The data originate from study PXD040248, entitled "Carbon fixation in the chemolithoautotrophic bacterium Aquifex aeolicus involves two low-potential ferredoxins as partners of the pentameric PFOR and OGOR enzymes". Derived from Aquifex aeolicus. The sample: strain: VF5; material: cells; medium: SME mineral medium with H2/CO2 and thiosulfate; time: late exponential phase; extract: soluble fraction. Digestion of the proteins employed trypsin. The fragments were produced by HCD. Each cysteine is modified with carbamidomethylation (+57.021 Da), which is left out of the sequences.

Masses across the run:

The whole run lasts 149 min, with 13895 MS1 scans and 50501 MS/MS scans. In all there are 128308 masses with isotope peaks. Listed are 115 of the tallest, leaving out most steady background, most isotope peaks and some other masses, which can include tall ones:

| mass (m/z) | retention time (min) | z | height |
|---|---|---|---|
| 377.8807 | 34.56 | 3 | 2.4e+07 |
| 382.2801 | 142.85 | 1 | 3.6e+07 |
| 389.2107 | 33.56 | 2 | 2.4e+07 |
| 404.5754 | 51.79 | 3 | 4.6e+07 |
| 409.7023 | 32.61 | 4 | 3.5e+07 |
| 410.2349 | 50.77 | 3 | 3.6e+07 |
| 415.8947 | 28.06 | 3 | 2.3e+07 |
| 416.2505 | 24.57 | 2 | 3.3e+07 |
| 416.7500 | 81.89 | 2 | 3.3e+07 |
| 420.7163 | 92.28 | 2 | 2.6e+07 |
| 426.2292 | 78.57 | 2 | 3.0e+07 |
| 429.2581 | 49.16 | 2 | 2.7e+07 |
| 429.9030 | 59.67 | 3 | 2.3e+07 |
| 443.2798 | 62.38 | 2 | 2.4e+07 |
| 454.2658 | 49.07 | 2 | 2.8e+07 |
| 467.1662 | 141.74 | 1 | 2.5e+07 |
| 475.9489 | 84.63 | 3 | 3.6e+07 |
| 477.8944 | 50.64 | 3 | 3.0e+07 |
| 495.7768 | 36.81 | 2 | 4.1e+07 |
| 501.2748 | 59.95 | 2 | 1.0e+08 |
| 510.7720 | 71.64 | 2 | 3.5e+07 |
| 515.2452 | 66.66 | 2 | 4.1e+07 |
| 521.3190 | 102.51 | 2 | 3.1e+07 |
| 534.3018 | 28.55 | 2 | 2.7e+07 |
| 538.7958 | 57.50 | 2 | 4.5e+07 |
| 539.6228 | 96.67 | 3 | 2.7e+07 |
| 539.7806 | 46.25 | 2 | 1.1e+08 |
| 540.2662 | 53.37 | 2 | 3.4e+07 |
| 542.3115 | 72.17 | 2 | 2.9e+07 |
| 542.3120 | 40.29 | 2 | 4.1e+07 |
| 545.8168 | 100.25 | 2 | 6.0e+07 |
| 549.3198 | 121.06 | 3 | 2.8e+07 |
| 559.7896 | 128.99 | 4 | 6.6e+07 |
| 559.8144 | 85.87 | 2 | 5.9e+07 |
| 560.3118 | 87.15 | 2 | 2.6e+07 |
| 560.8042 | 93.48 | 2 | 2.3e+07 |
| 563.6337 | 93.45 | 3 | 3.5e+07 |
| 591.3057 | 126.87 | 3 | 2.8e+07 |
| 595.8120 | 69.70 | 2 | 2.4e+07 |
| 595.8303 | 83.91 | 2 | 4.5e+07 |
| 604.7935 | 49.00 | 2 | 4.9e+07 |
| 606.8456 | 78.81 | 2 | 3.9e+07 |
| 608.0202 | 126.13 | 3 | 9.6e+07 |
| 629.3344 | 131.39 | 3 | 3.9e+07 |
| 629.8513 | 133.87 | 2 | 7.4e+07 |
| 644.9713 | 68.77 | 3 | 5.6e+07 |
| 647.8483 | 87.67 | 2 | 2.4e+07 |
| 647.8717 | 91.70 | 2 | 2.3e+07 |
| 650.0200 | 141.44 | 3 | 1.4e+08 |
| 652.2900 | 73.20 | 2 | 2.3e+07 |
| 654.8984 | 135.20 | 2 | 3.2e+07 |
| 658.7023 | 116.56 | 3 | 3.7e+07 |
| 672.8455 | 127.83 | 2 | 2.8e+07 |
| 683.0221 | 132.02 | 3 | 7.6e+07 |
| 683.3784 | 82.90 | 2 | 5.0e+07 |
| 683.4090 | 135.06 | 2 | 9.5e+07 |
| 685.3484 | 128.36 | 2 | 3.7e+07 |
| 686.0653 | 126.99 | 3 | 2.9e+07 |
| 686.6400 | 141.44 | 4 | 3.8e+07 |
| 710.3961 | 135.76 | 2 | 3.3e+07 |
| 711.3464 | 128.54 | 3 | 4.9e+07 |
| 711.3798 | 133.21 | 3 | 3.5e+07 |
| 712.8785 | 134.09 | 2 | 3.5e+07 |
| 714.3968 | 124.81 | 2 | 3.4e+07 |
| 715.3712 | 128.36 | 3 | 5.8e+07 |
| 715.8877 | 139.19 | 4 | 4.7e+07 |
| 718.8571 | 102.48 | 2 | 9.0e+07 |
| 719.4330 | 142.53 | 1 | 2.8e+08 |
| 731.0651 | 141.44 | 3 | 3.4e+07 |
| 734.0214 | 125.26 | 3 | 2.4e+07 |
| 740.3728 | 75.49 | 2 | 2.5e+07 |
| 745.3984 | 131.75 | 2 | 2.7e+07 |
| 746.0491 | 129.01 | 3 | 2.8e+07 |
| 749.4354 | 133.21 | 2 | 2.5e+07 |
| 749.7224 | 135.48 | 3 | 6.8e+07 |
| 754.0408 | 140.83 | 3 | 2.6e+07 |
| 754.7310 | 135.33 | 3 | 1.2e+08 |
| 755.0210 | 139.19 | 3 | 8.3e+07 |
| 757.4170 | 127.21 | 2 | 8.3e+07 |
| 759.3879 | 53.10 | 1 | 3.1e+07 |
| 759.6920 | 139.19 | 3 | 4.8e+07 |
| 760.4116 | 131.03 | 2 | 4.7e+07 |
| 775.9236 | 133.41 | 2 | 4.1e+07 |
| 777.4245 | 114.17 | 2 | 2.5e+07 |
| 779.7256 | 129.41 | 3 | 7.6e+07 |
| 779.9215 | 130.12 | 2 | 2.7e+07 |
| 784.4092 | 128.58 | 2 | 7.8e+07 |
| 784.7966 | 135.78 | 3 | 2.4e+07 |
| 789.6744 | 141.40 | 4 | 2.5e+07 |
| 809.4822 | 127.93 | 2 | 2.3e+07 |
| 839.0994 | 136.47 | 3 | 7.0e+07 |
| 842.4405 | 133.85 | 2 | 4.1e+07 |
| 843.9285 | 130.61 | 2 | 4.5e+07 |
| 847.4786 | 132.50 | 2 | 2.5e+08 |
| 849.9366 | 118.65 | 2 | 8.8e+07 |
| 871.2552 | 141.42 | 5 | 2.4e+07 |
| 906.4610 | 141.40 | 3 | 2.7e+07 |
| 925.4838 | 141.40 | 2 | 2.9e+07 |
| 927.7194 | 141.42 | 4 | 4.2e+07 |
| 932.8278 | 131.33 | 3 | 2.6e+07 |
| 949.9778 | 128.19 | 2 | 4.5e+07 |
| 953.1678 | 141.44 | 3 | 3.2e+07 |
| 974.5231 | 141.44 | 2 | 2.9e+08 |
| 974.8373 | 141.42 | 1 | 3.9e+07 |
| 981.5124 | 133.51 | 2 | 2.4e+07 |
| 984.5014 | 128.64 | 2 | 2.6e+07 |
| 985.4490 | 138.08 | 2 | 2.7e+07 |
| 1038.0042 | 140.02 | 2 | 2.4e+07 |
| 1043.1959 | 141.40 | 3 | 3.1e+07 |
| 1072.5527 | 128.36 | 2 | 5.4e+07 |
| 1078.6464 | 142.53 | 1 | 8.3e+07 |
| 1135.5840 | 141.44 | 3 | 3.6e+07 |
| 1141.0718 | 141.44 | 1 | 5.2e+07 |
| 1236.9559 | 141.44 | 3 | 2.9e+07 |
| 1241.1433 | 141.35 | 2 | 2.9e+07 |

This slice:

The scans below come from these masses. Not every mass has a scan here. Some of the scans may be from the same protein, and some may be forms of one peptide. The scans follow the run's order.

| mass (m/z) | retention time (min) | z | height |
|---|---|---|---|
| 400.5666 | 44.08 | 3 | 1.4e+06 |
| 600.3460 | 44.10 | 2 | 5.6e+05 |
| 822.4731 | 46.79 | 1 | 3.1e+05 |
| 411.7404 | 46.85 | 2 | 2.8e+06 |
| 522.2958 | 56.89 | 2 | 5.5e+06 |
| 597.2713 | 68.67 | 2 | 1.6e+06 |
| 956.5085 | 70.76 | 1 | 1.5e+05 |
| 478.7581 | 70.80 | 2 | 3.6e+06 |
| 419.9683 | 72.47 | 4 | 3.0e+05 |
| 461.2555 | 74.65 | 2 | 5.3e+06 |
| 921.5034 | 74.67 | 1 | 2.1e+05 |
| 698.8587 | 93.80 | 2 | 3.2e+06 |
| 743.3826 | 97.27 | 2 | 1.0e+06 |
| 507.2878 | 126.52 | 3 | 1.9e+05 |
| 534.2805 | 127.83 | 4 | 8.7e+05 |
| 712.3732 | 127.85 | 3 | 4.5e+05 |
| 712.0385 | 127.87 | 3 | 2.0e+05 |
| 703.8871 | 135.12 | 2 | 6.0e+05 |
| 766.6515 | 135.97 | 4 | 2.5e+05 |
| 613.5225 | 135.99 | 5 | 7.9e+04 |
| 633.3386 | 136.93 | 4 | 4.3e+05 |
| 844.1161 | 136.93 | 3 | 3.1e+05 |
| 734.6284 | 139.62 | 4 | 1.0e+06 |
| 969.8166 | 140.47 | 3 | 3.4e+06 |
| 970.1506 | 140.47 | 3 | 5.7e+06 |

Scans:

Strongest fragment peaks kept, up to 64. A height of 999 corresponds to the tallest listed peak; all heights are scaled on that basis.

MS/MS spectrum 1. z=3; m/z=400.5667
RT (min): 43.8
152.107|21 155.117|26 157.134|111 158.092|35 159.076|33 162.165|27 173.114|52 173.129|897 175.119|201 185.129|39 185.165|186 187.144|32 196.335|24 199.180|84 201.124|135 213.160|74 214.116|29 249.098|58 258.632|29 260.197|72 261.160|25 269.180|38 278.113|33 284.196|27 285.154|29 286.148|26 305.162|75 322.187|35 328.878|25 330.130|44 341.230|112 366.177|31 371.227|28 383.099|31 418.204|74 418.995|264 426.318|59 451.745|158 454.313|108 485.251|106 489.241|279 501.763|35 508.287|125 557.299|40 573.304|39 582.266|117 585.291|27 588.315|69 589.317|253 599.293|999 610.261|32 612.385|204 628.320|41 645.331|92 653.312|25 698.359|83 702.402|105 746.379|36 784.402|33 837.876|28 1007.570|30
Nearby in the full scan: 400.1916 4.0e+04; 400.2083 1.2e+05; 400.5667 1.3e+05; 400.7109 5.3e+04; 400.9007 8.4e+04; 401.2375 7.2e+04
Suggested sequence: RALITGVANER
Confidence in the match: almost certain, 99%
Source protein: Enoyl-[acyl-carrier-protein] reductase [NADH] FabI (fabI, O67505)
Assignments: 489.241 = y_4, 612.385 = b_6, 175.119 = y_1, 341.230 = b_3, 454.313 = b_4, 645.331 = y_6, 418.204 = y_3, 588.315 = y_5, 426.318 = a_4, 269.180 = b_5-H2O^2+, 746.379 = y_7, 158.092 = y_1-NH3, 1007.570 = b_10-H2O, 285.154 = int VAN, 371.227 = int ITGV, 286.148 = y_2-H2O

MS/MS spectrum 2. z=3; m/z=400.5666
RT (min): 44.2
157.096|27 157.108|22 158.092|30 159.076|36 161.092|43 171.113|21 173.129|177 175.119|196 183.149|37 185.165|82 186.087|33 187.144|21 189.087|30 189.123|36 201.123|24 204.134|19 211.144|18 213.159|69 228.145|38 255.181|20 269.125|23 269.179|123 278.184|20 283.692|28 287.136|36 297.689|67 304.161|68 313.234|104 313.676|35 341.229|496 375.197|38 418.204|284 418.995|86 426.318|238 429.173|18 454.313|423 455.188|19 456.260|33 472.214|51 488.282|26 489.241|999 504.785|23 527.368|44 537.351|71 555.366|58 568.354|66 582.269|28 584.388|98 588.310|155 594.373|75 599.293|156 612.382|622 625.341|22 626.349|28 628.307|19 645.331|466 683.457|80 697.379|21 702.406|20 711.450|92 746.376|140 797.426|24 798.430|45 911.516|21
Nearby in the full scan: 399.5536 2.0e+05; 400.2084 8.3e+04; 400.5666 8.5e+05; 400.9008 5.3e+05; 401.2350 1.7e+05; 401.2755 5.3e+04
The same precursor as scan 1 and at about the same time. Shared peaks include that scan's b_4, b_6, y_1, y_3, y_4, y_5, y_6 and y_7.
Suggested sequence: RALITGVANER
Confidence in the match: almost certain, 99%
Source protein: Enoyl-[acyl-carrier-protein] reductase [NADH] FabI (fabI, O67505)
Assignments: 489.241 = y_4, 612.382 = b_6, 341.229 = b_3, 645.331 = y_6, 454.313 = b_4, 418.204 = y_3, 426.318 = a_4, 175.119 = y_1, 588.310 = y_5, 746.376 = y_7, 269.179 = b_5-H2O^2+, 313.234 = a_3, 584.388 = a_6, 711.450 = b_7, 683.457 = a_7, 594.373 = b_6-H2O, 537.351 = b_5-H2O, 304.161 = y_2, 297.689 = b_6-H2O^2+, 555.366 = b_5, 472.214 = y_4-NH3, 527.368 = a_5, 228.145 = b_2, 159.076 = int TG, 287.136 = y_2-NH3, 186.087 = int AN, 158.092 = y_1-NH3, 157.096 = int GV, 157.108 = y_1-H2O, 171.113 = int VA, 278.184 = b_5^2+, 628.307 = y_6-NH3

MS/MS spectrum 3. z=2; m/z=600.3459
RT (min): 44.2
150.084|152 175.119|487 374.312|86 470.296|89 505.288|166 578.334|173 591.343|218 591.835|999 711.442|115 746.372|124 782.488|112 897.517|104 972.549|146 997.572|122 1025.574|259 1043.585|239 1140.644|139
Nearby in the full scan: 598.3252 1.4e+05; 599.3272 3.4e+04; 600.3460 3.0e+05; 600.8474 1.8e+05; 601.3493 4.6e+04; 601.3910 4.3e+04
Suggested sequence: RALITGVANER
Confidence in the match: almost certain, 99%
Source protein: Enoyl-[acyl-carrier-protein] reductase [NADH] FabI (fabI, O67505)
Assignments: 591.835 = parent-NH3^2+, 175.119 = y_1, 1025.574 = b_10, 1043.585 = y_10, 591.343 = parent-H2O^2+, 972.549 = y_9, 746.372 = y_7, 997.572 = a_10, 782.488 = b_8

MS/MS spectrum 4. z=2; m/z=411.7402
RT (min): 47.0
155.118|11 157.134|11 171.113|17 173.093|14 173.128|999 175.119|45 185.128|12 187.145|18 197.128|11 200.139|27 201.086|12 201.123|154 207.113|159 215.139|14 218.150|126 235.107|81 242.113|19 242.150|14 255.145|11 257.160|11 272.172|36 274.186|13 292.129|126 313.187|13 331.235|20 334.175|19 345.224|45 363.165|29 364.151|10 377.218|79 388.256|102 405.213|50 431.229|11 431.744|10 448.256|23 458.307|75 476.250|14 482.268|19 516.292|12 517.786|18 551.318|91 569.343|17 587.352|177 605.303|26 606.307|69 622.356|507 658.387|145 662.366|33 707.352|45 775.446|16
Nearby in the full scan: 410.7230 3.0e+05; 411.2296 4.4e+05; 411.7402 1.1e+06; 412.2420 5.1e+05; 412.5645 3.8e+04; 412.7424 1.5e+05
Suggested sequence: SIAYGIAK
Confidence in the match: almost certain, 99%
Source protein: Enoyl-[acyl-carrier-protein] reductase [NADH] FabI (fabI, O67505)
Assignments: 173.128 = a_2, 622.356 = y_6, 201.123 = b_2, 218.150 = y_2, 292.129 = int AYG, 388.256 = y_4, 551.318 = y_5, 405.213 = int IAYG, 200.139 = y_2-H2O, 331.235 = y_3, 334.175 = int YGI, 171.113 = int GI, 242.150 = int GIA, 185.128 = int IA, 157.134 = int IA-CO
Further peaks fit a co-eluting peptide: YAELAVR/2 at m/z 411.23, with 175.119 = y_1, 235.107 = b_2, 274.186 = y_2, 345.224 = y_3, 364.151 = b_3, 458.307 = y_4, 587.352 = y_5, 658.387 = y_6

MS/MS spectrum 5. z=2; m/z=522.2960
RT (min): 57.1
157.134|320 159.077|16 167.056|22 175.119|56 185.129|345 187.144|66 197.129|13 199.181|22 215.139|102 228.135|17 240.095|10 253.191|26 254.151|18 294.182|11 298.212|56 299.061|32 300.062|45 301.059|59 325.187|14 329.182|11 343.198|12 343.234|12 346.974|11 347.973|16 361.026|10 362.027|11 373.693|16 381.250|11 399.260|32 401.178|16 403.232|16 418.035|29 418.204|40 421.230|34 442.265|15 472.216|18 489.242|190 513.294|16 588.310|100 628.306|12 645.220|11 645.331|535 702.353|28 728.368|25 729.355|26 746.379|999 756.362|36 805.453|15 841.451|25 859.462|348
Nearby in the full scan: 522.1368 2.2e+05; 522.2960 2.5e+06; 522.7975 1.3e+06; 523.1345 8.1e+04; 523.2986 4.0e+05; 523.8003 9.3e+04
Against scan 2, the neutral mass is about 156.10 Da lighter. Recurring here: scan 2's y_1, y_3, y_4, y_5, y_6 and y_7. Shifted by that mass: scan 2's b_3 to 185.129 (b_2 here), b_4 to 298.212 (b_3 here), b_5 to 399.260 (b_4 here).
Suggested sequence: ALITGVANER
Confidence in the match: almost certain, 99%
Source protein: Enoyl-[acyl-carrier-protein] reductase [NADH] FabI (fabI, O67505)
Assignments: 746.379 = y_7, 645.331 = y_6, 859.462 = y_8, 185.129 = b_2, 157.134 = a_2, 489.242 = y_4, 215.139 = int IT, 588.310 = y_5, 187.144 = int IT-CO, 298.212 = b_3, 175.119 = y_1, 418.204 = y_3, 421.230 = y_8-H2O^2+, 399.260 = b_4, 729.355 = y_7-NH3, 728.368 = y_7-H2O, 841.451 = y_8-H2O, 472.216 = y_4-NH3, 228.135 = int GVA, 513.294 = parent-H2O^2+, 401.178 = y_3-NH3, 373.693 = y_7^2+, 159.077 = int TG, 197.129 = int IT-H2O, 628.306 = y_6-NH3, 381.250 = b_4-H2O, 329.182 = int TGVA

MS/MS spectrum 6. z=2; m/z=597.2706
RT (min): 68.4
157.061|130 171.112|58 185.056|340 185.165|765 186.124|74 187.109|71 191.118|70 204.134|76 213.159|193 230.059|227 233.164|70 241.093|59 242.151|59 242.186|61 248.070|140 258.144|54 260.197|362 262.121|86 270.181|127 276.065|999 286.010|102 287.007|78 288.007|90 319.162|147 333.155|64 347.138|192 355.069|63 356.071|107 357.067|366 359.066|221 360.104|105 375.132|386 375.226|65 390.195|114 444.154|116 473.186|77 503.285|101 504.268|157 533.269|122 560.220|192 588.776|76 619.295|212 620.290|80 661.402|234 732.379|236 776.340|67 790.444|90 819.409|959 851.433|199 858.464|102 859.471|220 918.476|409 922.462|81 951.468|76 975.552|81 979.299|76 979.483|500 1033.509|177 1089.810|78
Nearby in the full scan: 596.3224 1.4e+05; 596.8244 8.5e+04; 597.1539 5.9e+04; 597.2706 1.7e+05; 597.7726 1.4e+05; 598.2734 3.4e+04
Suggested sequence: CDVSLDEDIK
Confidence in the match: almost certain, 99%
Source protein: Enoyl-[acyl-carrier-protein] reductase [NADH] FabI (fabI, O67505)
Assignments: 276.065 = b_2, 819.409 = y_7, 918.476 = y_8, 375.132 = b_3, 260.197 = y_2, 732.379 = y_6, 619.295 = y_5, 347.138 = a_3, 1033.509 = y_9, 504.268 = y_4, 248.070 = a_2, 444.154 = b_4-H2O, 360.104 = int DED, 473.186 = int LDED, 187.109 = int VS, 375.226 = y_3, 242.186 = y_2-H2O

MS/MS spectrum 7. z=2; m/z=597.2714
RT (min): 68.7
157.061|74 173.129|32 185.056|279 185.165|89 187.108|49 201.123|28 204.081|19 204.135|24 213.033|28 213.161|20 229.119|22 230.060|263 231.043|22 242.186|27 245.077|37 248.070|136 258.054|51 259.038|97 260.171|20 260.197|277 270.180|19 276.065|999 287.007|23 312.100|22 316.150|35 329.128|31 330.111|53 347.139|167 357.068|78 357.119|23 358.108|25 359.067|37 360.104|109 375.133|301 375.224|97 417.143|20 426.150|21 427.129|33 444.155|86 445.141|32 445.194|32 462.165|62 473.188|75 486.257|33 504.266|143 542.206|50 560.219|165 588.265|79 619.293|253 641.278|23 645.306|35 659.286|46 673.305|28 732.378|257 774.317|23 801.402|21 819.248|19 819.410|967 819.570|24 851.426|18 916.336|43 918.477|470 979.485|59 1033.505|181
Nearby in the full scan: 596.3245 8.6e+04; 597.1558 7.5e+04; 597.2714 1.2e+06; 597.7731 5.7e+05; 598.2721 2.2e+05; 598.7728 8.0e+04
Same precursor as scan 6 and at about the same time. Recurring here: scan 6's y_2, y_3, y_4, y_5, y_6, y_7, y_8 and y_9.
Suggested sequence: CDVSLDEDIK
Confidence in the match: almost certain, 99%
Source protein: Enoyl-[acyl-carrier-protein] reductase [NADH] FabI (fabI, O67505)
Assignments: 276.065 = b_2, 819.410 = y_7, 918.477 = y_8, 375.133 = b_3, 260.197 = y_2, 732.378 = y_6, 619.293 = y_5, 1033.505 = y_9, 347.139 = a_3, 504.266 = y_4, 248.070 = a_2, 360.104 = int DED, 375.224 = y_3, 444.155 = b_4-H2O, 588.265 = parent-H2O^2+, 473.188 = int LDED, 462.165 = b_4, 258.054 = b_2-H2O, 187.108 = int VS, 916.336 = b_8-H2O, 245.077 = int DE, 316.150 = int SLD, 486.257 = y_4-H2O, 445.194 = int SLDE, 173.129 = int SL-CO, 201.123 = int SL, 242.186 = y_2-H2O, 357.119 = b_3-H2O, 229.119 = int LD, 801.402 = y_7-H2O

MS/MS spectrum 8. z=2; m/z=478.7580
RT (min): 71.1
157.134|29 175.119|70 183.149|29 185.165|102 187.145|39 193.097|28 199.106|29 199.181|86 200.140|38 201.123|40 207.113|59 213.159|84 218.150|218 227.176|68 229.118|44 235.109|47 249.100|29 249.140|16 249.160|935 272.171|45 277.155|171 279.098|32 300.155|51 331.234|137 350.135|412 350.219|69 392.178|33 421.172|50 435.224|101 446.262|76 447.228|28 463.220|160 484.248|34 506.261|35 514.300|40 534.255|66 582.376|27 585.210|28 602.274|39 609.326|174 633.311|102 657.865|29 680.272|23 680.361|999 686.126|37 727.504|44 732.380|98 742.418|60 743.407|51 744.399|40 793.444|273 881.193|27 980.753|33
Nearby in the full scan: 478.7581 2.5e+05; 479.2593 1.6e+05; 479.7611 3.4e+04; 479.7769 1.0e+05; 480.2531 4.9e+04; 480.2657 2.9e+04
Suggested sequence: YLAYDIAK
Confidence in the match: almost certain, 99%
Source protein: Enoyl-[acyl-carrier-protein] reductase [NADH] FabI (fabI, O67505)
Assignments: 680.361 = y_6, 249.160 = a_2, 350.135 = int AYD, 793.444 = y_7, 218.150 = y_2, 609.326 = y_5, 277.155 = b_2, 463.220 = int LAYD, 331.234 = y_3, 446.262 = y_4, 207.113 = int AY-CO, 300.155 = int DIA, 235.109 = int AY, 229.118 = int DI, 201.123 = y_2-NH3, 200.140 = y_2-H2O, 392.178 = int YDI, 279.098 = int YD

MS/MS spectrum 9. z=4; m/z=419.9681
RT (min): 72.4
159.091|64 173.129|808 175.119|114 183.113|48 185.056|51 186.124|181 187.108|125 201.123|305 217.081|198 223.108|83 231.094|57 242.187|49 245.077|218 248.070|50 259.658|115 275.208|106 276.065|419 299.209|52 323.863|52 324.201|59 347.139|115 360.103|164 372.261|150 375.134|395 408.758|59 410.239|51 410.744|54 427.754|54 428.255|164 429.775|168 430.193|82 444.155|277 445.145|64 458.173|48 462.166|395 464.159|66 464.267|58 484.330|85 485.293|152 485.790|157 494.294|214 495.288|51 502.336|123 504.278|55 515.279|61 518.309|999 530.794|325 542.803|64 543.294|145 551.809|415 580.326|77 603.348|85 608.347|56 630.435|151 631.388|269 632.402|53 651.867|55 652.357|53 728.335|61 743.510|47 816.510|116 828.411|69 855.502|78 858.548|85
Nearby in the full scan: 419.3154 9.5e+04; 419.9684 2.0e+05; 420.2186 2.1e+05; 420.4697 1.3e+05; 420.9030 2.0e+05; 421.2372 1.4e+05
Compared with scan 7, this peptide measures about 483.32 Da heavier. The peaks in common include that scan's b_2, b_3 and b_4. Moved by the same mass: scan 7's y_2 to 743.510 (y_6 here), y_3 to 858.548 (y_7 here).
Suggested sequence: CDVSLDEDIKNLKK
Confidence in the match: almost certain, 99%
Source protein: Enoyl-[acyl-carrier-protein] reductase [NADH] FabI (fabI, O67505)
Assignments: 276.065 = b_2, 551.809 = y_9^2+, 462.166 = b_4, 375.134 = b_3, 444.155 = b_4-H2O, 494.294 = y_8^2+, 429.775 = y_7^2+, 360.103 = int DED, 485.790 = y_8-NH3^2+, 485.293 = y_8-H2O^2+, 630.435 = y_5, 372.261 = y_6^2+, 543.294 = y_9-NH3^2+, 502.336 = y_4, 347.139 = a_3, 275.208 = y_2, 858.548 = y_7, 542.803 = y_9-H2O^2+, 608.347 = y_10^2+, 651.867 = y_11^2+, 248.070 = a_2, 743.510 = y_6

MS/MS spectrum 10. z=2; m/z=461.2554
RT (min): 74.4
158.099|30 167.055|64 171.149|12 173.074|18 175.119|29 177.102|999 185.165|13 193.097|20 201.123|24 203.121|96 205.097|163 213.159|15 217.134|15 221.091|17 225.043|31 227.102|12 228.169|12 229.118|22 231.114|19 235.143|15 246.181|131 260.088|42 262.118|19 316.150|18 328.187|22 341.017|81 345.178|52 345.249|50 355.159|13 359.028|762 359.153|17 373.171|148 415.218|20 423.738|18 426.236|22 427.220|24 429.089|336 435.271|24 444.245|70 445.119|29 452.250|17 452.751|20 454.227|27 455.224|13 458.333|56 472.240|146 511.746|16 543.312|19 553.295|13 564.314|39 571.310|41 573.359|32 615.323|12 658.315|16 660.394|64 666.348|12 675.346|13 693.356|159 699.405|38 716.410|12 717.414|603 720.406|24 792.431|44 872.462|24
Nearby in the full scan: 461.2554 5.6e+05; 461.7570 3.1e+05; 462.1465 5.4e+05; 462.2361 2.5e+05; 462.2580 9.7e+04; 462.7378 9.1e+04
Suggested sequence: GFGSDLVVK
Confidence in the match: almost certain, 99%
Source protein: Enoyl-[acyl-carrier-protein] reductase [NADH] FabI (fabI, O67505)
Assignments: 177.102 = a_2, 717.414 = y_7, 205.097 = b_2, 373.171 = int GSDL, 246.181 = y_2, 660.394 = y_6, 458.333 = y_4, 345.249 = y_3, 260.088 = int GSD, 699.405 = y_7-H2O, 573.359 = y_5, 201.123 = int DL-CO, 328.187 = int DLV, 229.118 = int DL, 415.218 = int SDLV, 262.118 = b_3, 423.738 = y_8-H2O^2+, 316.150 = int SDL, 452.250 = parent-H2O^2+, 658.315 = b_7-H2O, 213.159 = int LV, 185.165 = int LV-CO, 228.169 = y_2-H2O

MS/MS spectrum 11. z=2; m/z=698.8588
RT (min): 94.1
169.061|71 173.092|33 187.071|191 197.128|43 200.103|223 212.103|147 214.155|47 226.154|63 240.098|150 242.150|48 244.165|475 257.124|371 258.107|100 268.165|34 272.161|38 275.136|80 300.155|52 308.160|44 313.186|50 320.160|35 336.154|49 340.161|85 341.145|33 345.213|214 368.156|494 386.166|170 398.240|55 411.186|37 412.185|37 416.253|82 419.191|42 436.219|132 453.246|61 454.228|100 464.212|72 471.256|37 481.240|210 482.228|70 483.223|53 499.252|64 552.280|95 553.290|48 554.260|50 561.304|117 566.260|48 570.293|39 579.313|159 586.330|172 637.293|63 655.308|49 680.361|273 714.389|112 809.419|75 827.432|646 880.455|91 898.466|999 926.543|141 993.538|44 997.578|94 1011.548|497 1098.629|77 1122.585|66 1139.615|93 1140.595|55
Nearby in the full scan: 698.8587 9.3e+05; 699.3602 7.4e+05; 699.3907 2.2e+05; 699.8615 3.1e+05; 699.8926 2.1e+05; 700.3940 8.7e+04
Suggested sequence: EGAQLAFTYATPK
Confidence in the match: almost certain, 99%
Source protein: Enoyl-[acyl-carrier-protein] reductase [NADH] FabI (fabI, O67505)
Assignments: 898.466 = y_8, 827.432 = y_7, 1011.548 = y_9, 368.156 = b_4-H2O, 244.165 = y_2, 257.124 = int GAQ, 680.361 = y_6, 200.103 = int AQ, 345.213 = y_3, 481.240 = b_5-H2O, 187.071 = b_2, 386.166 = b_4, 579.313 = y_5, 240.098 = b_3-H2O, 561.304 = y_5-H2O, 258.107 = b_3, 552.280 = b_6-H2O, 1139.615 = y_10, 880.455 = y_8-H2O, 416.253 = y_4, 809.419 = y_7-H2O, 169.061 = b_2-H2O, 482.228 = b_5-NH3, 1122.585 = y_10-NH3, 499.252 = b_5, 226.154 = y_2-H2O, 398.240 = y_4-H2O, 483.223 = int AFTY, 313.186 = int AQL, 336.154 = int TYA, 242.150 = int QL, 214.155 = int QL-CO, 993.538 = y_9-H2O, 570.293 = b_6, 412.185 = int FTY, 471.256 = a_5, 320.160 = int AFT, 173.092 = int AT

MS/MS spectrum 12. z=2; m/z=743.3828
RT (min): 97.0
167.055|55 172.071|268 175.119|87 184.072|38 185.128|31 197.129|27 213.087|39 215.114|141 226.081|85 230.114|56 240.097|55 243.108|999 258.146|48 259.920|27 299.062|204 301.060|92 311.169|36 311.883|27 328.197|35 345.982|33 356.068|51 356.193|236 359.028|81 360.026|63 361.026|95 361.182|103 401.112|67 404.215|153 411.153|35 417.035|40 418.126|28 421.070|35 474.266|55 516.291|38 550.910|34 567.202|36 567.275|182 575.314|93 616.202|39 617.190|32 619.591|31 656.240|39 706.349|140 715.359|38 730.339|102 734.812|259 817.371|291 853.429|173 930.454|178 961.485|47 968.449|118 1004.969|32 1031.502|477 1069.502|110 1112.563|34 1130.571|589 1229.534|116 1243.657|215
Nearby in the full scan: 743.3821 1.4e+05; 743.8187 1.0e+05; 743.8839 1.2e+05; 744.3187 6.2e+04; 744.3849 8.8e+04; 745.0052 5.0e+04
Suggested sequence: NGAIVTLSYYGAEK
Confidence in the match: almost certain, 99%
Source protein: Enoyl-[acyl-carrier-protein] reductase [NADH] FabI (fabI, O67505)
Assignments: 243.108 = b_3, 1130.571 = y_10, 1031.502 = y_9, 817.371 = y_7, 172.071 = b_2, 356.193 = b_4, 1243.657 = y_11, 567.275 = y_5, 930.454 = y_8, 404.215 = y_4, 215.114 = a_3, 730.339 = y_6, 226.081 = b_3-NH3, 258.146 = y_2-H2O, 328.197 = a_4, 1112.563 = y_10-H2O, 185.128 = int AI
Further peaks fit a co-eluting peptide: QECTDFMTIADR/2 at m/z 743.82, with 175.119 = y_1, 361.182 = y_3, 474.266 = y_4, 575.314 = y_5, 968.449 = y_8, 1069.502 = y_9, 1229.534 = y_10

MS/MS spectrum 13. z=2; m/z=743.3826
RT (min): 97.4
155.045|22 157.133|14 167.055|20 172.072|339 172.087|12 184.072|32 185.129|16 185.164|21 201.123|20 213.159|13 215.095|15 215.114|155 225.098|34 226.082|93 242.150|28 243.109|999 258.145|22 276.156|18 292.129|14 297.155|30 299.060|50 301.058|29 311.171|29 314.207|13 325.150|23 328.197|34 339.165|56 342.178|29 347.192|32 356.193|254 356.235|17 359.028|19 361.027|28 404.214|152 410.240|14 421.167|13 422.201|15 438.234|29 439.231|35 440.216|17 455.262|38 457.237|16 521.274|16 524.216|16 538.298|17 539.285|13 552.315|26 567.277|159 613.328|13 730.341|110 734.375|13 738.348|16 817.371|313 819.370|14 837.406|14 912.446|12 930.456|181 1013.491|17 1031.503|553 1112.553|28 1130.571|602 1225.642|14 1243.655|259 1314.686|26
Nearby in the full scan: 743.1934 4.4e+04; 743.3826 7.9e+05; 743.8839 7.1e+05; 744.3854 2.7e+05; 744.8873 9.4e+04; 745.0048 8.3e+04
Same precursor as scan 12 and at about the same time. Shared peaks include scan 12's y_4, y_5, y_6, y_7, y_8, y_9, y_10 and y_11.
Suggested sequence: NGAIVTLSYYGAEK
Confidence in the match: almost certain, 99%
Source protein: Enoyl-[acyl-carrier-protein] reductase [NADH] FabI (fabI, O67505)
Assignments: 243.109 = b_3, 1130.571 = y_10, 1031.503 = y_9, 172.072 = b_2, 817.371 = y_7, 1243.655 = y_11, 356.193 = b_4, 930.456 = y_8, 567.277 = y_5, 215.114 = a_3, 404.214 = y_4, 730.341 = y_6, 226.082 = b_3-NH3, 339.165 = b_4-NH3, 455.262 = b_5, 225.098 = b_3-H2O, 328.197 = a_4, 347.192 = y_3, 438.234 = b_5-NH3, 1112.553 = y_10-H2O, 242.150 = int GAI, 1314.686 = y_12, 258.145 = y_2-H2O, 155.045 = b_2-NH3, 185.164 = int IV-CO, 201.123 = int VT, 276.156 = y_2, 538.298 = b_6-H2O, 1013.491 = y_9-H2O, 185.129 = int AI, 1225.642 = y_11-H2O, 292.129 = int YGA, 157.133 = int AI-CO, 314.207 = int IVT, 613.328 = y_11-H2O^2+, 734.375 = parent-H2O^2+, 213.159 = int IV, 539.285 = b_6-NH3, 912.446 = y_8-H2O

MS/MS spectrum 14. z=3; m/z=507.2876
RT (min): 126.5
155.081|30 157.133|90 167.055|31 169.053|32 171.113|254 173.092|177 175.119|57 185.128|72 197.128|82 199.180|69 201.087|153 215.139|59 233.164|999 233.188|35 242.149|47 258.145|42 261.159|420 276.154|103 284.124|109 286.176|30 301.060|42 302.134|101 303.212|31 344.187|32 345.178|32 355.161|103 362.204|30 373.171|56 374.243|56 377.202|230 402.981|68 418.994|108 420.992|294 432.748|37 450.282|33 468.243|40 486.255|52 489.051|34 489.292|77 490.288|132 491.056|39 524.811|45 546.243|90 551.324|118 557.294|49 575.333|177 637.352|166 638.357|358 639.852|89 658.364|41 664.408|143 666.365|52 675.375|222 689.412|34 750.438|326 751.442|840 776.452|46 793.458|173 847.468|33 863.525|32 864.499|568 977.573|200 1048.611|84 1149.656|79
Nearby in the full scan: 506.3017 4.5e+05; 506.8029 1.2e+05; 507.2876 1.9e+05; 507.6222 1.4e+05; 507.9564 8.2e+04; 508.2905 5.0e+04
Suggested sequence: GIAETALAELTFRK
Confidence in the match: almost certain, 99%
Source protein: Lipopolysaccharide assembly protein A domain-containing protein (aq_1558, O67508)
Assignments: 864.499 = y_7, 638.357 = b_7-H2O, 171.113 = b_2, 675.375 = y_12^2+, 977.573 = y_8, 575.333 = y_10^2+, 793.458 = y_6, 664.408 = y_5, 551.324 = y_4, 284.124 = int AET-H2O, 302.134 = int AET, 639.852 = y_11^2+, 1048.611 = y_9, 1149.656 = y_10, 489.292 = y_8^2+, 373.171 = int AETA, 666.365 = y_12-H2O^2+, 242.149 = b_3, 524.811 = y_9^2+, 432.748 = y_7^2+, 847.468 = y_7-NH3, 450.282 = y_3, 303.212 = y_2, 362.204 = int LTF, 286.176 = int TAL
Further peaks fit a co-eluting peptide: FLLFITEK/2 at m/z 505.80, with 261.159 = b_2, 276.154 = y_2, 374.243 = b_3, 377.202 = y_3, 490.288 = y_4, 637.352 = y_5, 750.438 = y_6, 863.525 = y_7

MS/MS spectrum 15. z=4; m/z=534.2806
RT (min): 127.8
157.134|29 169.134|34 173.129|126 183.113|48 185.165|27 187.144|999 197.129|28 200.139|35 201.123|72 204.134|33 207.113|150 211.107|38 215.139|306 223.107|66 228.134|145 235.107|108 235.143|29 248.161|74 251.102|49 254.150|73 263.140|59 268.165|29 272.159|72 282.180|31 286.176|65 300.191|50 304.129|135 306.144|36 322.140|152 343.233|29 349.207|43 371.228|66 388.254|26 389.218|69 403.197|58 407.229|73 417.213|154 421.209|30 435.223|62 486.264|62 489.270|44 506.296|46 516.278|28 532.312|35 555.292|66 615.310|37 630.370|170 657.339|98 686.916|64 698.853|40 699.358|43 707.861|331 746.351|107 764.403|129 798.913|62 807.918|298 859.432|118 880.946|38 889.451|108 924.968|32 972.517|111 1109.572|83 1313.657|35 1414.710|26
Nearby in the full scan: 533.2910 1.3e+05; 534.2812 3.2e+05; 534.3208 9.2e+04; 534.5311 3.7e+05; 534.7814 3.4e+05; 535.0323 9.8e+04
Suggested sequence: TLAAYSITGFHLLMEHTTK
Confidence in the match: almost certain, 99%
Source protein: Enoyl-[acyl-carrier-protein] reductase [NADH] FabI (fabI, O67505)
Assignments: 187.144 = a_2, 707.861 = y_12^2+, 215.139 = b_2, 807.918 = y_14^2+, 322.140 = int AYS, 207.113 = int AY-CO, 304.129 = int AYS-H2O, 764.403 = y_13^2+, 173.129 = int SI-CO, 859.432 = y_7, 972.517 = y_8, 889.451 = y_15^2+, 235.107 = int AY, 746.351 = y_6, 657.339 = y_11^2+, 1109.572 = y_9, 248.161 = y_2, 254.150 = int ITG-H2O, 201.123 = int SI, 272.159 = int ITG, 555.292 = y_9^2+, 223.107 = int YS-CO, 286.176 = b_3, 486.264 = y_4, 435.223 = int AYSI, 798.913 = y_14-H2O^2+, 251.102 = int YS, 183.113 = int SI-H2O, 699.358 = y_12-H2O^2+ 13C, 349.207 = y_3, 698.853 = y_12-H2O^2+, 615.310 = y_5, 306.144 = int AAY, 1313.657 = y_11, 924.968 = y_16^2+, 268.165 = b_3-H2O, 197.129 = b_2-H2O, 1414.710 = y_12

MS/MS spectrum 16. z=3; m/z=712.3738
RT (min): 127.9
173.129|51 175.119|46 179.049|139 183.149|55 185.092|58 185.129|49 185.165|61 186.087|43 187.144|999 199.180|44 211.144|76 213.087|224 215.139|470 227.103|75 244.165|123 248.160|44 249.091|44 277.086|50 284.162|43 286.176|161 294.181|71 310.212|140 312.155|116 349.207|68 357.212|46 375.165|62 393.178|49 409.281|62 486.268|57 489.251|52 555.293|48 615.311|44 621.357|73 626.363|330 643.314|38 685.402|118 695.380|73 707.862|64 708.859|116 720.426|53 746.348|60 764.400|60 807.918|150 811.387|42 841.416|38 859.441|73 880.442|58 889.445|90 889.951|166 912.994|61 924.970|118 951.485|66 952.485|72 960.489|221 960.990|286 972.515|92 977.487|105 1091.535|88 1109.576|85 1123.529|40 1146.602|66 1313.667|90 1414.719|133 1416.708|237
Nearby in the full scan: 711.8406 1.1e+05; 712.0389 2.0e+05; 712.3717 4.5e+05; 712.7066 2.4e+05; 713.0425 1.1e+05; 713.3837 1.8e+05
Suggested sequence: TLAAYSITGFHLLMEHTTK at M+1
Confidence in the match: almost certain, 99%
Source protein: Enoyl-[acyl-carrier-protein] reductase [NADH] FabI (fabI, O67505)
Assignments: 187.144 = a_2, 215.139 = b_2, 960.990 = y_17^2+ 13C, 960.489 = y_17^2+, 889.951 = y_15^2+ 13C, 286.176 = b_3, 807.918 = y_14^2+, 1414.719 = y_12, 924.970 = y_16^2+, 972.515 = y_8, 1313.667 = y_11, 889.445 = y_15^2+, 1109.576 = y_9, 859.441 = y_7, 349.207 = y_3, 951.485 = y_17-H2O^2+, 707.862 = y_12^2+, 764.400 = y_13^2+, 746.348 = y_6, 880.442 = y_15-H2O^2+, 486.268 = y_4, 393.178 = int AAYS, 185.129 = int LA, 555.293 = y_9^2+, 357.212 = b_4, 248.160 = y_2, 615.311 = y_5, 841.416 = y_7-H2O

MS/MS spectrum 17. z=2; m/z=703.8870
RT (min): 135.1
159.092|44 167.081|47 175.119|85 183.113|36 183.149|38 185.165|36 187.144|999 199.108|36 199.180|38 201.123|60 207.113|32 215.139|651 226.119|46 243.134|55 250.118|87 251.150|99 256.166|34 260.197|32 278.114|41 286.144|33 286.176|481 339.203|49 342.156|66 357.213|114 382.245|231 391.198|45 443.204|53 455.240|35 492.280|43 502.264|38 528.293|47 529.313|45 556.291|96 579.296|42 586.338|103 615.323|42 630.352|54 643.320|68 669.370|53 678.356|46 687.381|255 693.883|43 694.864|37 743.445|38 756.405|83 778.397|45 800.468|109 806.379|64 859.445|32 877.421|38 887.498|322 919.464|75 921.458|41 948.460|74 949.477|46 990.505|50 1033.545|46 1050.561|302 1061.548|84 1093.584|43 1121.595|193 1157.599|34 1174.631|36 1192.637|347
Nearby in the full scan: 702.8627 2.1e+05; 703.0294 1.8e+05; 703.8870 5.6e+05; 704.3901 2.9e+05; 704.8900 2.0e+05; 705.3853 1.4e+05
Compared with scan 15, this peptide measures about 727.33 Da lighter. Recurring here: scan 15's b_2 and b_3. Moved by the same mass: that scan's y_9 to 382.245 (y_3 here), y_12 to 687.381 (y_6 here).
Suggested sequence: TLAAYSITGFHLL
Confidence in the match: almost certain, 99%
Source protein: Enoyl-[acyl-carrier-protein] reductase [NADH] FabI (fabI, O67505)
Assignments: 187.144 = a_2, 215.139 = b_2, 286.176 = b_3, 1192.637 = y_11, 887.498 = y_8, 1050.561 = y_9, 687.381 = y_6, 382.245 = y_3, 1121.595 = y_10, 357.213 = b_4, 800.468 = y_7, 586.338 = y_5, 251.150 = int HL, 342.156 = int GFH, 201.123 = int SI, 669.370 = y_6-H2O, 443.204 = int TGFH, 339.203 = b_4-H2O, 529.313 = y_4, 502.264 = b_5-H2O, 183.113 = int SI-H2O, 1174.631 = y_11-H2O, 455.240 = int GFHL, 256.166 = int LAA

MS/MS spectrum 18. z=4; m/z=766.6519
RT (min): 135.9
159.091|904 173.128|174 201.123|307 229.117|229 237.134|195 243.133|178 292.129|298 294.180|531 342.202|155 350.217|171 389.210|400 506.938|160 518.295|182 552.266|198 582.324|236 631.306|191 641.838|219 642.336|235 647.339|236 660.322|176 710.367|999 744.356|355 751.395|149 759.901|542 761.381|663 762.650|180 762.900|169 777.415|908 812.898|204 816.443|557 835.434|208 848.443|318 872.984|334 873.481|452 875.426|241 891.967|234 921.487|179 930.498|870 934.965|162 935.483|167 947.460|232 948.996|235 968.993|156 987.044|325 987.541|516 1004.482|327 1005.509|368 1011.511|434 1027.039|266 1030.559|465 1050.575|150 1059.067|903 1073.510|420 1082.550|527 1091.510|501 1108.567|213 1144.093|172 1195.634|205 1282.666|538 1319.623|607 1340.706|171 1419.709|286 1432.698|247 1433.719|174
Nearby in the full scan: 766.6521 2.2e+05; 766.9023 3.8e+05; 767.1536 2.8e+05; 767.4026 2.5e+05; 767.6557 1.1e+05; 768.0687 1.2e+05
Suggested sequence: KFLEENWGSLDIIVHSIAYAPKEEFK
Confidence in the match: almost certain, 99%
Source protein: Enoyl-[acyl-carrier-protein] reductase [NADH] FabI (fabI, O67505)
Assignments: 710.367 = y_12^2+, 777.415 = y_6, 159.091 = immonium W, 1059.067 = y_19^2+, 930.498 = y_16^2+, 761.381 = b_6, 1319.623 = b_11, 816.443 = y_14^2+, 759.901 = y_13^2+, 1282.666 = y_11, 294.180 = y_2, 1082.550 = y_9, 987.541 = y_17^2+ 13C, 1091.510 = b_9, 1030.559 = y_18^2+, 873.481 = y_15^2+ 13C, 1011.511 = y_8, 1073.510 = b_9-H2O, 389.210 = y_6^2+, 744.356 = b_6-NH3, 872.984 = y_15^2+, 1004.482 = b_8, 987.044 = y_17^2+, 848.443 = y_7, 201.123 = int SL, 1027.039 = b_18^2+, 1432.698 = b_12, 582.324 = y_15^3+, 647.339 = b_5, 642.336 = y_11^2+ 13C, 947.460 = b_7, 229.117 = int LD, 641.838 = y_11^2+, 1108.567 = b_19^2+, 1195.634 = y_10, 552.266 = y_4, 237.134 = int VH, 631.306 = int PKEEF, 518.295 = b_4, 921.487 = y_16-H2O^2+, 243.133 = int LE, 660.322 = b_11^2+, 173.128 = int SL-CO, 1144.093 = b_20^2+, 350.217 = int IVH, 506.938 = y_13^3+, 342.202 = int LDI, 751.395 = y_13-NH3^2+

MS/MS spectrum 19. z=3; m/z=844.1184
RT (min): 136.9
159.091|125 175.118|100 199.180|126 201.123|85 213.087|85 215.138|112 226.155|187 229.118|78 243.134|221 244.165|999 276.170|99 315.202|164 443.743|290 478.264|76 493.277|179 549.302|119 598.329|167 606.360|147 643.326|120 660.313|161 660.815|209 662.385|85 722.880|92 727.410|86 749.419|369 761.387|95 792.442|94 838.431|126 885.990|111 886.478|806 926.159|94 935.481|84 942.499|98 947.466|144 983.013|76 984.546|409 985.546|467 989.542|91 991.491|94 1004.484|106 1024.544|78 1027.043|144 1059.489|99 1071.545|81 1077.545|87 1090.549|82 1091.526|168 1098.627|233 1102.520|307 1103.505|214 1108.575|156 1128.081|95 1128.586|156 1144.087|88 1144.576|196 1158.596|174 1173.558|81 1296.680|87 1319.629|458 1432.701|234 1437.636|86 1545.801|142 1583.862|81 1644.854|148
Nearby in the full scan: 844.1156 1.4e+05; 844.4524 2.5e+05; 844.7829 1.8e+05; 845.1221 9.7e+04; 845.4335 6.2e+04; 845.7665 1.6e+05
Relative to scan 18, this peptide measures about 533.25 Da lighter. Shared peaks include that scan's b_8, b_9, b_11, b_11^2+, b_12, b_18^2+, b_19^2+ and b_20^2+. Moved by the same mass: that scan's y_6 to 244.165 (y_2 here), y_7 to 315.202 (y_3 here), y_8 to 478.264 (y_4 here), y_9 to 549.302 (y_5 here), y_10 to 662.385 (y_6 here).
Suggested sequence: KFLEENWGSLDIIVHSIAYAPK
Confidence in the match: almost certain, 99%
Source protein: Enoyl-[acyl-carrier-protein] reductase [NADH] FabI (fabI, O67505)
Assignments: 244.165 = y_2, 886.478 = y_8, 985.546 = y_9, 1319.629 = b_11, 749.419 = y_7, 443.743 = y_8^2+, 1432.701 = b_12, 1098.627 = y_10, 243.134 = int LE, 660.815 = b_11^2+ 13C, 226.155 = y_2-H2O, 493.277 = y_9^2+, 1091.526 = b_9, 315.202 = y_3, 660.313 = b_11^2+, 1108.575 = b_19^2+, 1128.586 = y_20^2+ 13C, 1644.854 = b_14, 606.360 = y_11^2+, 947.466 = b_7, 1027.043 = b_18^2+, 1545.801 = b_13, 838.431 = parent-NH3^3+, 159.091 = immonium W, 549.302 = y_5, 215.138 = int LE-CO, 1004.484 = b_8, 276.170 = b_2, 942.499 = y_17^2+, 1128.081 = y_20^2+, 761.387 = b_6, 792.442 = y_15^2+, 1144.087 = b_20^2+, 201.123 = int SL, 662.385 = y_6, 1071.545 = y_19^2+, 1583.862 = y_15, 229.118 = int LD, 478.264 = y_4, 983.013 = b_17-NH3^2+

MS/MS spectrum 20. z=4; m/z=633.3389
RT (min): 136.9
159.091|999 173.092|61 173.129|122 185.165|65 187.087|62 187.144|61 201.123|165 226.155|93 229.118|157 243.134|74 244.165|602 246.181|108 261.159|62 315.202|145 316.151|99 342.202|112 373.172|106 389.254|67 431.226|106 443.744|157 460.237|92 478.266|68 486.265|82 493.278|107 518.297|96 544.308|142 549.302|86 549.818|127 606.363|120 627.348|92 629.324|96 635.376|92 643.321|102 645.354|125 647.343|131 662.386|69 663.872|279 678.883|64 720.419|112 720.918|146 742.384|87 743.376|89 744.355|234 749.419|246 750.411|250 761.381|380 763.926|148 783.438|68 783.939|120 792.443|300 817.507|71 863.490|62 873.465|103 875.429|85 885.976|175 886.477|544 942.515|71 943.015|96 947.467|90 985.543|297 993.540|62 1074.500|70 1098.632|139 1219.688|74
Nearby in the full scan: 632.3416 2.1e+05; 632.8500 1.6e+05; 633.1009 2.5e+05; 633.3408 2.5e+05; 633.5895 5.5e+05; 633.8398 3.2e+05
The same neutral mass as scan 19, at another charge and at about the same time. Recurring here: scan 19's y_8, y_8^2+, y_9, y_9^2+, y_10, y_11^2+, y_15^2+ and y_17^2+.
Suggested sequence: KFLEENWGSLDIIVHSIAYAPK
Confidence in the match: almost certain, 99%
Source protein: Enoyl-[acyl-carrier-protein] reductase [NADH] FabI (fabI, O67505)
Assignments: 159.091 = immonium W, 244.165 = y_2, 886.477 = y_8, 761.381 = b_6, 792.443 = y_15^2+, 985.543 = y_9, 663.872 = y_12^2+, 749.419 = y_7, 744.355 = b_6-NH3, 201.123 = int SL, 443.744 = y_8^2+, 229.118 = int LD, 763.926 = y_14^2+, 720.918 = y_13^2+ 13C, 315.202 = y_3, 1098.632 = y_10, 647.343 = b_5, 549.818 = y_10^2+, 645.354 = y_6-NH3, 173.129 = int SL-CO, 606.363 = y_11^2+, 783.939 = y_15-NH3^2+, 720.419 = y_13^2+, 342.202 = int LDI, 493.278 = y_9^2+, 373.172 = int GSLD, 316.151 = int SLD, 518.297 = b_4, 629.324 = b_5-H2O, 943.015 = y_17^2+ 13C, 226.155 = y_2-H2O, 947.467 = b_7, 743.376 = b_6-H2O, 549.302 = y_5, 243.134 = int LE, 942.515 = y_17^2+, 1074.500 = b_9-NH3, 662.386 = y_6, 783.438 = y_15-H2O^2+, 478.266 = y_4, 389.254 = b_3, 261.159 = int FL

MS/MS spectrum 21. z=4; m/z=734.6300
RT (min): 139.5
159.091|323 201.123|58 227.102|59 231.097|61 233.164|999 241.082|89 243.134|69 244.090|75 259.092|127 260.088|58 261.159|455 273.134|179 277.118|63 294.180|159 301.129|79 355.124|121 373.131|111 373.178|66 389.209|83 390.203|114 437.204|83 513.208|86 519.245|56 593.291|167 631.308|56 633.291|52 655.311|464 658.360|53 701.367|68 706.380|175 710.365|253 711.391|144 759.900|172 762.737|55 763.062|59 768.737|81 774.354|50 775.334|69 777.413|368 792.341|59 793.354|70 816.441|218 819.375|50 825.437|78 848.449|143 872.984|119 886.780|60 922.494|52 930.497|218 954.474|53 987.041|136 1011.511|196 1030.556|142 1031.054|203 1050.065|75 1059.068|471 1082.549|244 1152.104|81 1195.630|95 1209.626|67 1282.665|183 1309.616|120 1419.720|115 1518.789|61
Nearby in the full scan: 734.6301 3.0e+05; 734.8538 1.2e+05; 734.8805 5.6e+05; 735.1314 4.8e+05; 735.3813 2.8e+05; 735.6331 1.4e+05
Against scan 18, the neutral mass is about 128.09 Da lighter. Recurring here: that scan's y_12^2+, y_13^2+, y_14^2+, y_15^2+, y_16^2+, y_17^2+, y_18^2+ and y_19^2+. Shifted by that mass: scan 18's b_4 to 390.203 (b_3 here), b_5 to 519.245 (b_4 here), b_6 to 633.291 (b_5 here).
Suggested sequence: FLEENWGSLDIIVHSIAYAPKEEFK
Confidence in the match: almost certain, 99%
Source protein: Enoyl-[acyl-carrier-protein] reductase [NADH] FabI (fabI, O67505)
Assignments: 233.164 = a_2, 1059.068 = y_19^2+, 261.159 = b_2, 777.413 = y_6, 159.091 = immonium W, 710.365 = y_12^2+, 1082.549 = y_9, 930.497 = y_16^2+, 816.441 = y_14^2+, 1031.054 = y_18^2+ 13C, 1011.511 = y_8, 1282.665 = y_11, 273.134 = int NW-CO, 706.380 = y_19^3+, 759.900 = y_13^2+, 294.180 = y_2, 848.449 = y_7, 1030.556 = y_18^2+, 987.041 = y_17^2+, 259.092 = int EE, 872.984 = y_15^2+, 1419.720 = y_12, 390.203 = b_3, 1195.630 = y_10, 241.082 = int EE-H2O, 389.209 = y_6^2+, 1152.104 = y_20^2+, 301.129 = int NW, 244.090 = int EN, 1050.065 = y_19-H2O^2+, 243.134 = int LE, 701.367 = y_12-H2O^2+, 277.118 = int EF, 1518.789 = y_13, 231.097 = int EE-CO, 201.123 = int SL, 519.245 = b_4, 631.308 = int PKEEF, 658.360 = y_17^3+, 954.474 = b_17-NH3^2+, 633.291 = b_5

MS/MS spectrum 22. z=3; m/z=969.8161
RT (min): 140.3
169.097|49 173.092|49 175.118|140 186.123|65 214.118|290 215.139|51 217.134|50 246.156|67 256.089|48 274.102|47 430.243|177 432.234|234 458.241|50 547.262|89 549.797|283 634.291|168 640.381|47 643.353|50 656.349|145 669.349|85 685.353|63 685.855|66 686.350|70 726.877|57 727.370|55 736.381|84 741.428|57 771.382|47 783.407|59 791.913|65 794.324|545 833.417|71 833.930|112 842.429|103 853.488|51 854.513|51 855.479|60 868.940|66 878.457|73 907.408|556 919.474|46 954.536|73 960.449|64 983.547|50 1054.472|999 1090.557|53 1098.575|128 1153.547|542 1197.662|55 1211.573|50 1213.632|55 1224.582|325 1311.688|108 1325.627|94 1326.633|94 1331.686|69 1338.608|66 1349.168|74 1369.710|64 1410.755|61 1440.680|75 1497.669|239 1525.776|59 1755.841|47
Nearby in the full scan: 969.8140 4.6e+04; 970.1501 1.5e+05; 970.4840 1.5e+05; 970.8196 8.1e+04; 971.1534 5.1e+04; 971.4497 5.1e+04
Suggested sequence: VNPFGKPITIEDVGDTAVFLCSDWAR
Confidence in the match: almost certain, 99%
Source protein: Enoyl-[acyl-carrier-protein] reductase [NADH] FabI (fabI, O67505)
Assignments: 1054.472 = y_8, 907.408 = y_7, 794.324 = y_6, 1153.547 = y_9, 1224.582 = y_10, 214.118 = b_2, 1497.669 = y_13, 432.234 = y_3, 430.243 = a_4, 634.291 = y_5, 656.349 = b_12^2+, 175.118 = y_1, 833.930 = b_16-NH3^2+, 1311.688 = b_12, 842.429 = b_16^2+, 1326.633 = y_11 13C, 1325.627 = y_11, 547.262 = y_4, 954.536 = b_9, 833.417 = b_16-H2O^2+, 246.156 = y_2, 868.940 = b_17-H2O^2+, 791.913 = b_15^2+, 186.123 = a_2, 1410.755 = b_13, 215.139 = int IT, 853.488 = b_8, 643.353 = b_6, 458.241 = b_4, 173.092 = int TA, 274.102 = int GDT, 640.381 = int PFGKPI

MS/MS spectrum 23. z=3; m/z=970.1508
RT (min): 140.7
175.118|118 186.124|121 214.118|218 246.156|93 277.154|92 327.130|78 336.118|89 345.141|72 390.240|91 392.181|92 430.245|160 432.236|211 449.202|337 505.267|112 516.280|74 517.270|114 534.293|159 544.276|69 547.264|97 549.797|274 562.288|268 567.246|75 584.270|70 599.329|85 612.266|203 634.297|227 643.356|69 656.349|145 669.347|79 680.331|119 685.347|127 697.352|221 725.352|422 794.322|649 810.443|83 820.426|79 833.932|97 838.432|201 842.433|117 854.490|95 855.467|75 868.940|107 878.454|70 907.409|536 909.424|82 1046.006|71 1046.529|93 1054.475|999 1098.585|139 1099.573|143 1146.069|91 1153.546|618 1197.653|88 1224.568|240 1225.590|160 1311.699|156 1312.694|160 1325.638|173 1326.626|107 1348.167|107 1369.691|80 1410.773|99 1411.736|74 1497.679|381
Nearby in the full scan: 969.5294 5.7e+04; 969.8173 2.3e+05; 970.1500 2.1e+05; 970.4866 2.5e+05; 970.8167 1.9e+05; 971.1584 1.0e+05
Suggested sequence: VNPFGKPITIEDVGDTAVFLCSDWAR at M+1
Confidence in the match: almost certain, 99%
Source protein: Enoyl-[acyl-carrier-protein] reductase [NADH] FabI (fabI, O67505)
Assignments: 1054.475 = y_8, 794.322 = y_6, 1153.546 = y_9, 907.409 = y_7, 1497.679 = y_13, 1224.568 = y_10, 634.297 = y_5, 214.118 = b_2, 432.236 = y_3, 1325.638 = y_11, 1312.694 = b_12 13C, 430.245 = int PFGK, 1225.590 = y_22^2+, 1311.699 = b_12, 656.349 = b_12^2+, 186.124 = a_2, 175.118 = y_1, 842.433 = b_16^2+, 868.940 = b_17-H2O^2+, 1410.773 = b_13, 547.264 = y_4, 833.932 = b_16-NH3^2+, 246.156 = y_2, 669.347 = int PITIED, 345.141 = int GDTA, 643.356 = b_6

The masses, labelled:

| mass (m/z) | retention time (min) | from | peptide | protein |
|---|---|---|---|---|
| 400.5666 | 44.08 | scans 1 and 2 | RALITGVANER | fabI |
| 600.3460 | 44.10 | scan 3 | RALITGVANER | fabI |
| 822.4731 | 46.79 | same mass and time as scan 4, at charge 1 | SIAYGIAK | fabI |
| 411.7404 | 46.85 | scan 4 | SIAYGIAK | fabI |
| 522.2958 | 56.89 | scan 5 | ALITGVANER | fabI |
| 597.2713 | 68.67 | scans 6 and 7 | CDVSLDEDIK | fabI |
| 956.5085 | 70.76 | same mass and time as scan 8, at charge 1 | YLAYDIAK | fabI |
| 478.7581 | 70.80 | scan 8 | YLAYDIAK | fabI |
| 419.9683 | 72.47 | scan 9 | CDVSLDEDIKNLKK | fabI |
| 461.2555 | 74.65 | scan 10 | GFGSDLVVK | fabI |
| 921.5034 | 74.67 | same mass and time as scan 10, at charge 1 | GFGSDLVVK | fabI |
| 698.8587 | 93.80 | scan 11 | EGAQLAFTYATPK | fabI |
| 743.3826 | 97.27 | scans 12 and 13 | NGAIVTLSYYGAEK | fabI |
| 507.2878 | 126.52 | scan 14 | GIAETALAELTFRK | Lipopolysaccharide assembly protein A domain-containing protein (O67508) |
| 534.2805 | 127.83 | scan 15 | TLAAYSITGFHLLMEHTTK | fabI |
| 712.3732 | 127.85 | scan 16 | TLAAYSITGFHLLMEHTTK at M+1 | fabI |
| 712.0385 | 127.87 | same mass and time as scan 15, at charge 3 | TLAAYSITGFHLLMEHTTK | fabI |
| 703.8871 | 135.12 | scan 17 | TLAAYSITGFHLL | fabI |
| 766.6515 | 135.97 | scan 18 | KFLEENWGSLDIIVHSIAYAPKEEFK | fabI |
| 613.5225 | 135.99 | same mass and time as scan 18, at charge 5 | KFLEENWGSLDIIVHSIAYAPKEEFK | fabI |
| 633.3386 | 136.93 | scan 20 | KFLEENWGSLDIIVHSIAYAPK | fabI |
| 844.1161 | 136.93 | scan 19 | KFLEENWGSLDIIVHSIAYAPK | fabI |
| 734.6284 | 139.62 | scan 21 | FLEENWGSLDIIVHSIAYAPKEEFK | fabI |
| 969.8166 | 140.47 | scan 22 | VNPFGKPITIEDVGDTAVFLCSDWAR | fabI |
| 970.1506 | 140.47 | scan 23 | VNPFGKPITIEDVGDTAVFLCSDWAR at M+1 | fabI |

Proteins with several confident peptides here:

- Scans 1, 2, 3, 4, 5, 6, 7, 8, 9, 10, 11, 12, 13, 15, 16, 17, 18, 19, 20, 21, 22 and 23: 15 peptides of Enoyl-[acyl-carrier-protein] reductase [NADH] FabI (fabI, O67505). These scans cover residues 8-26, 31-43, 54-101, 138-151, 172-179 and 194-238 of its 270 residues.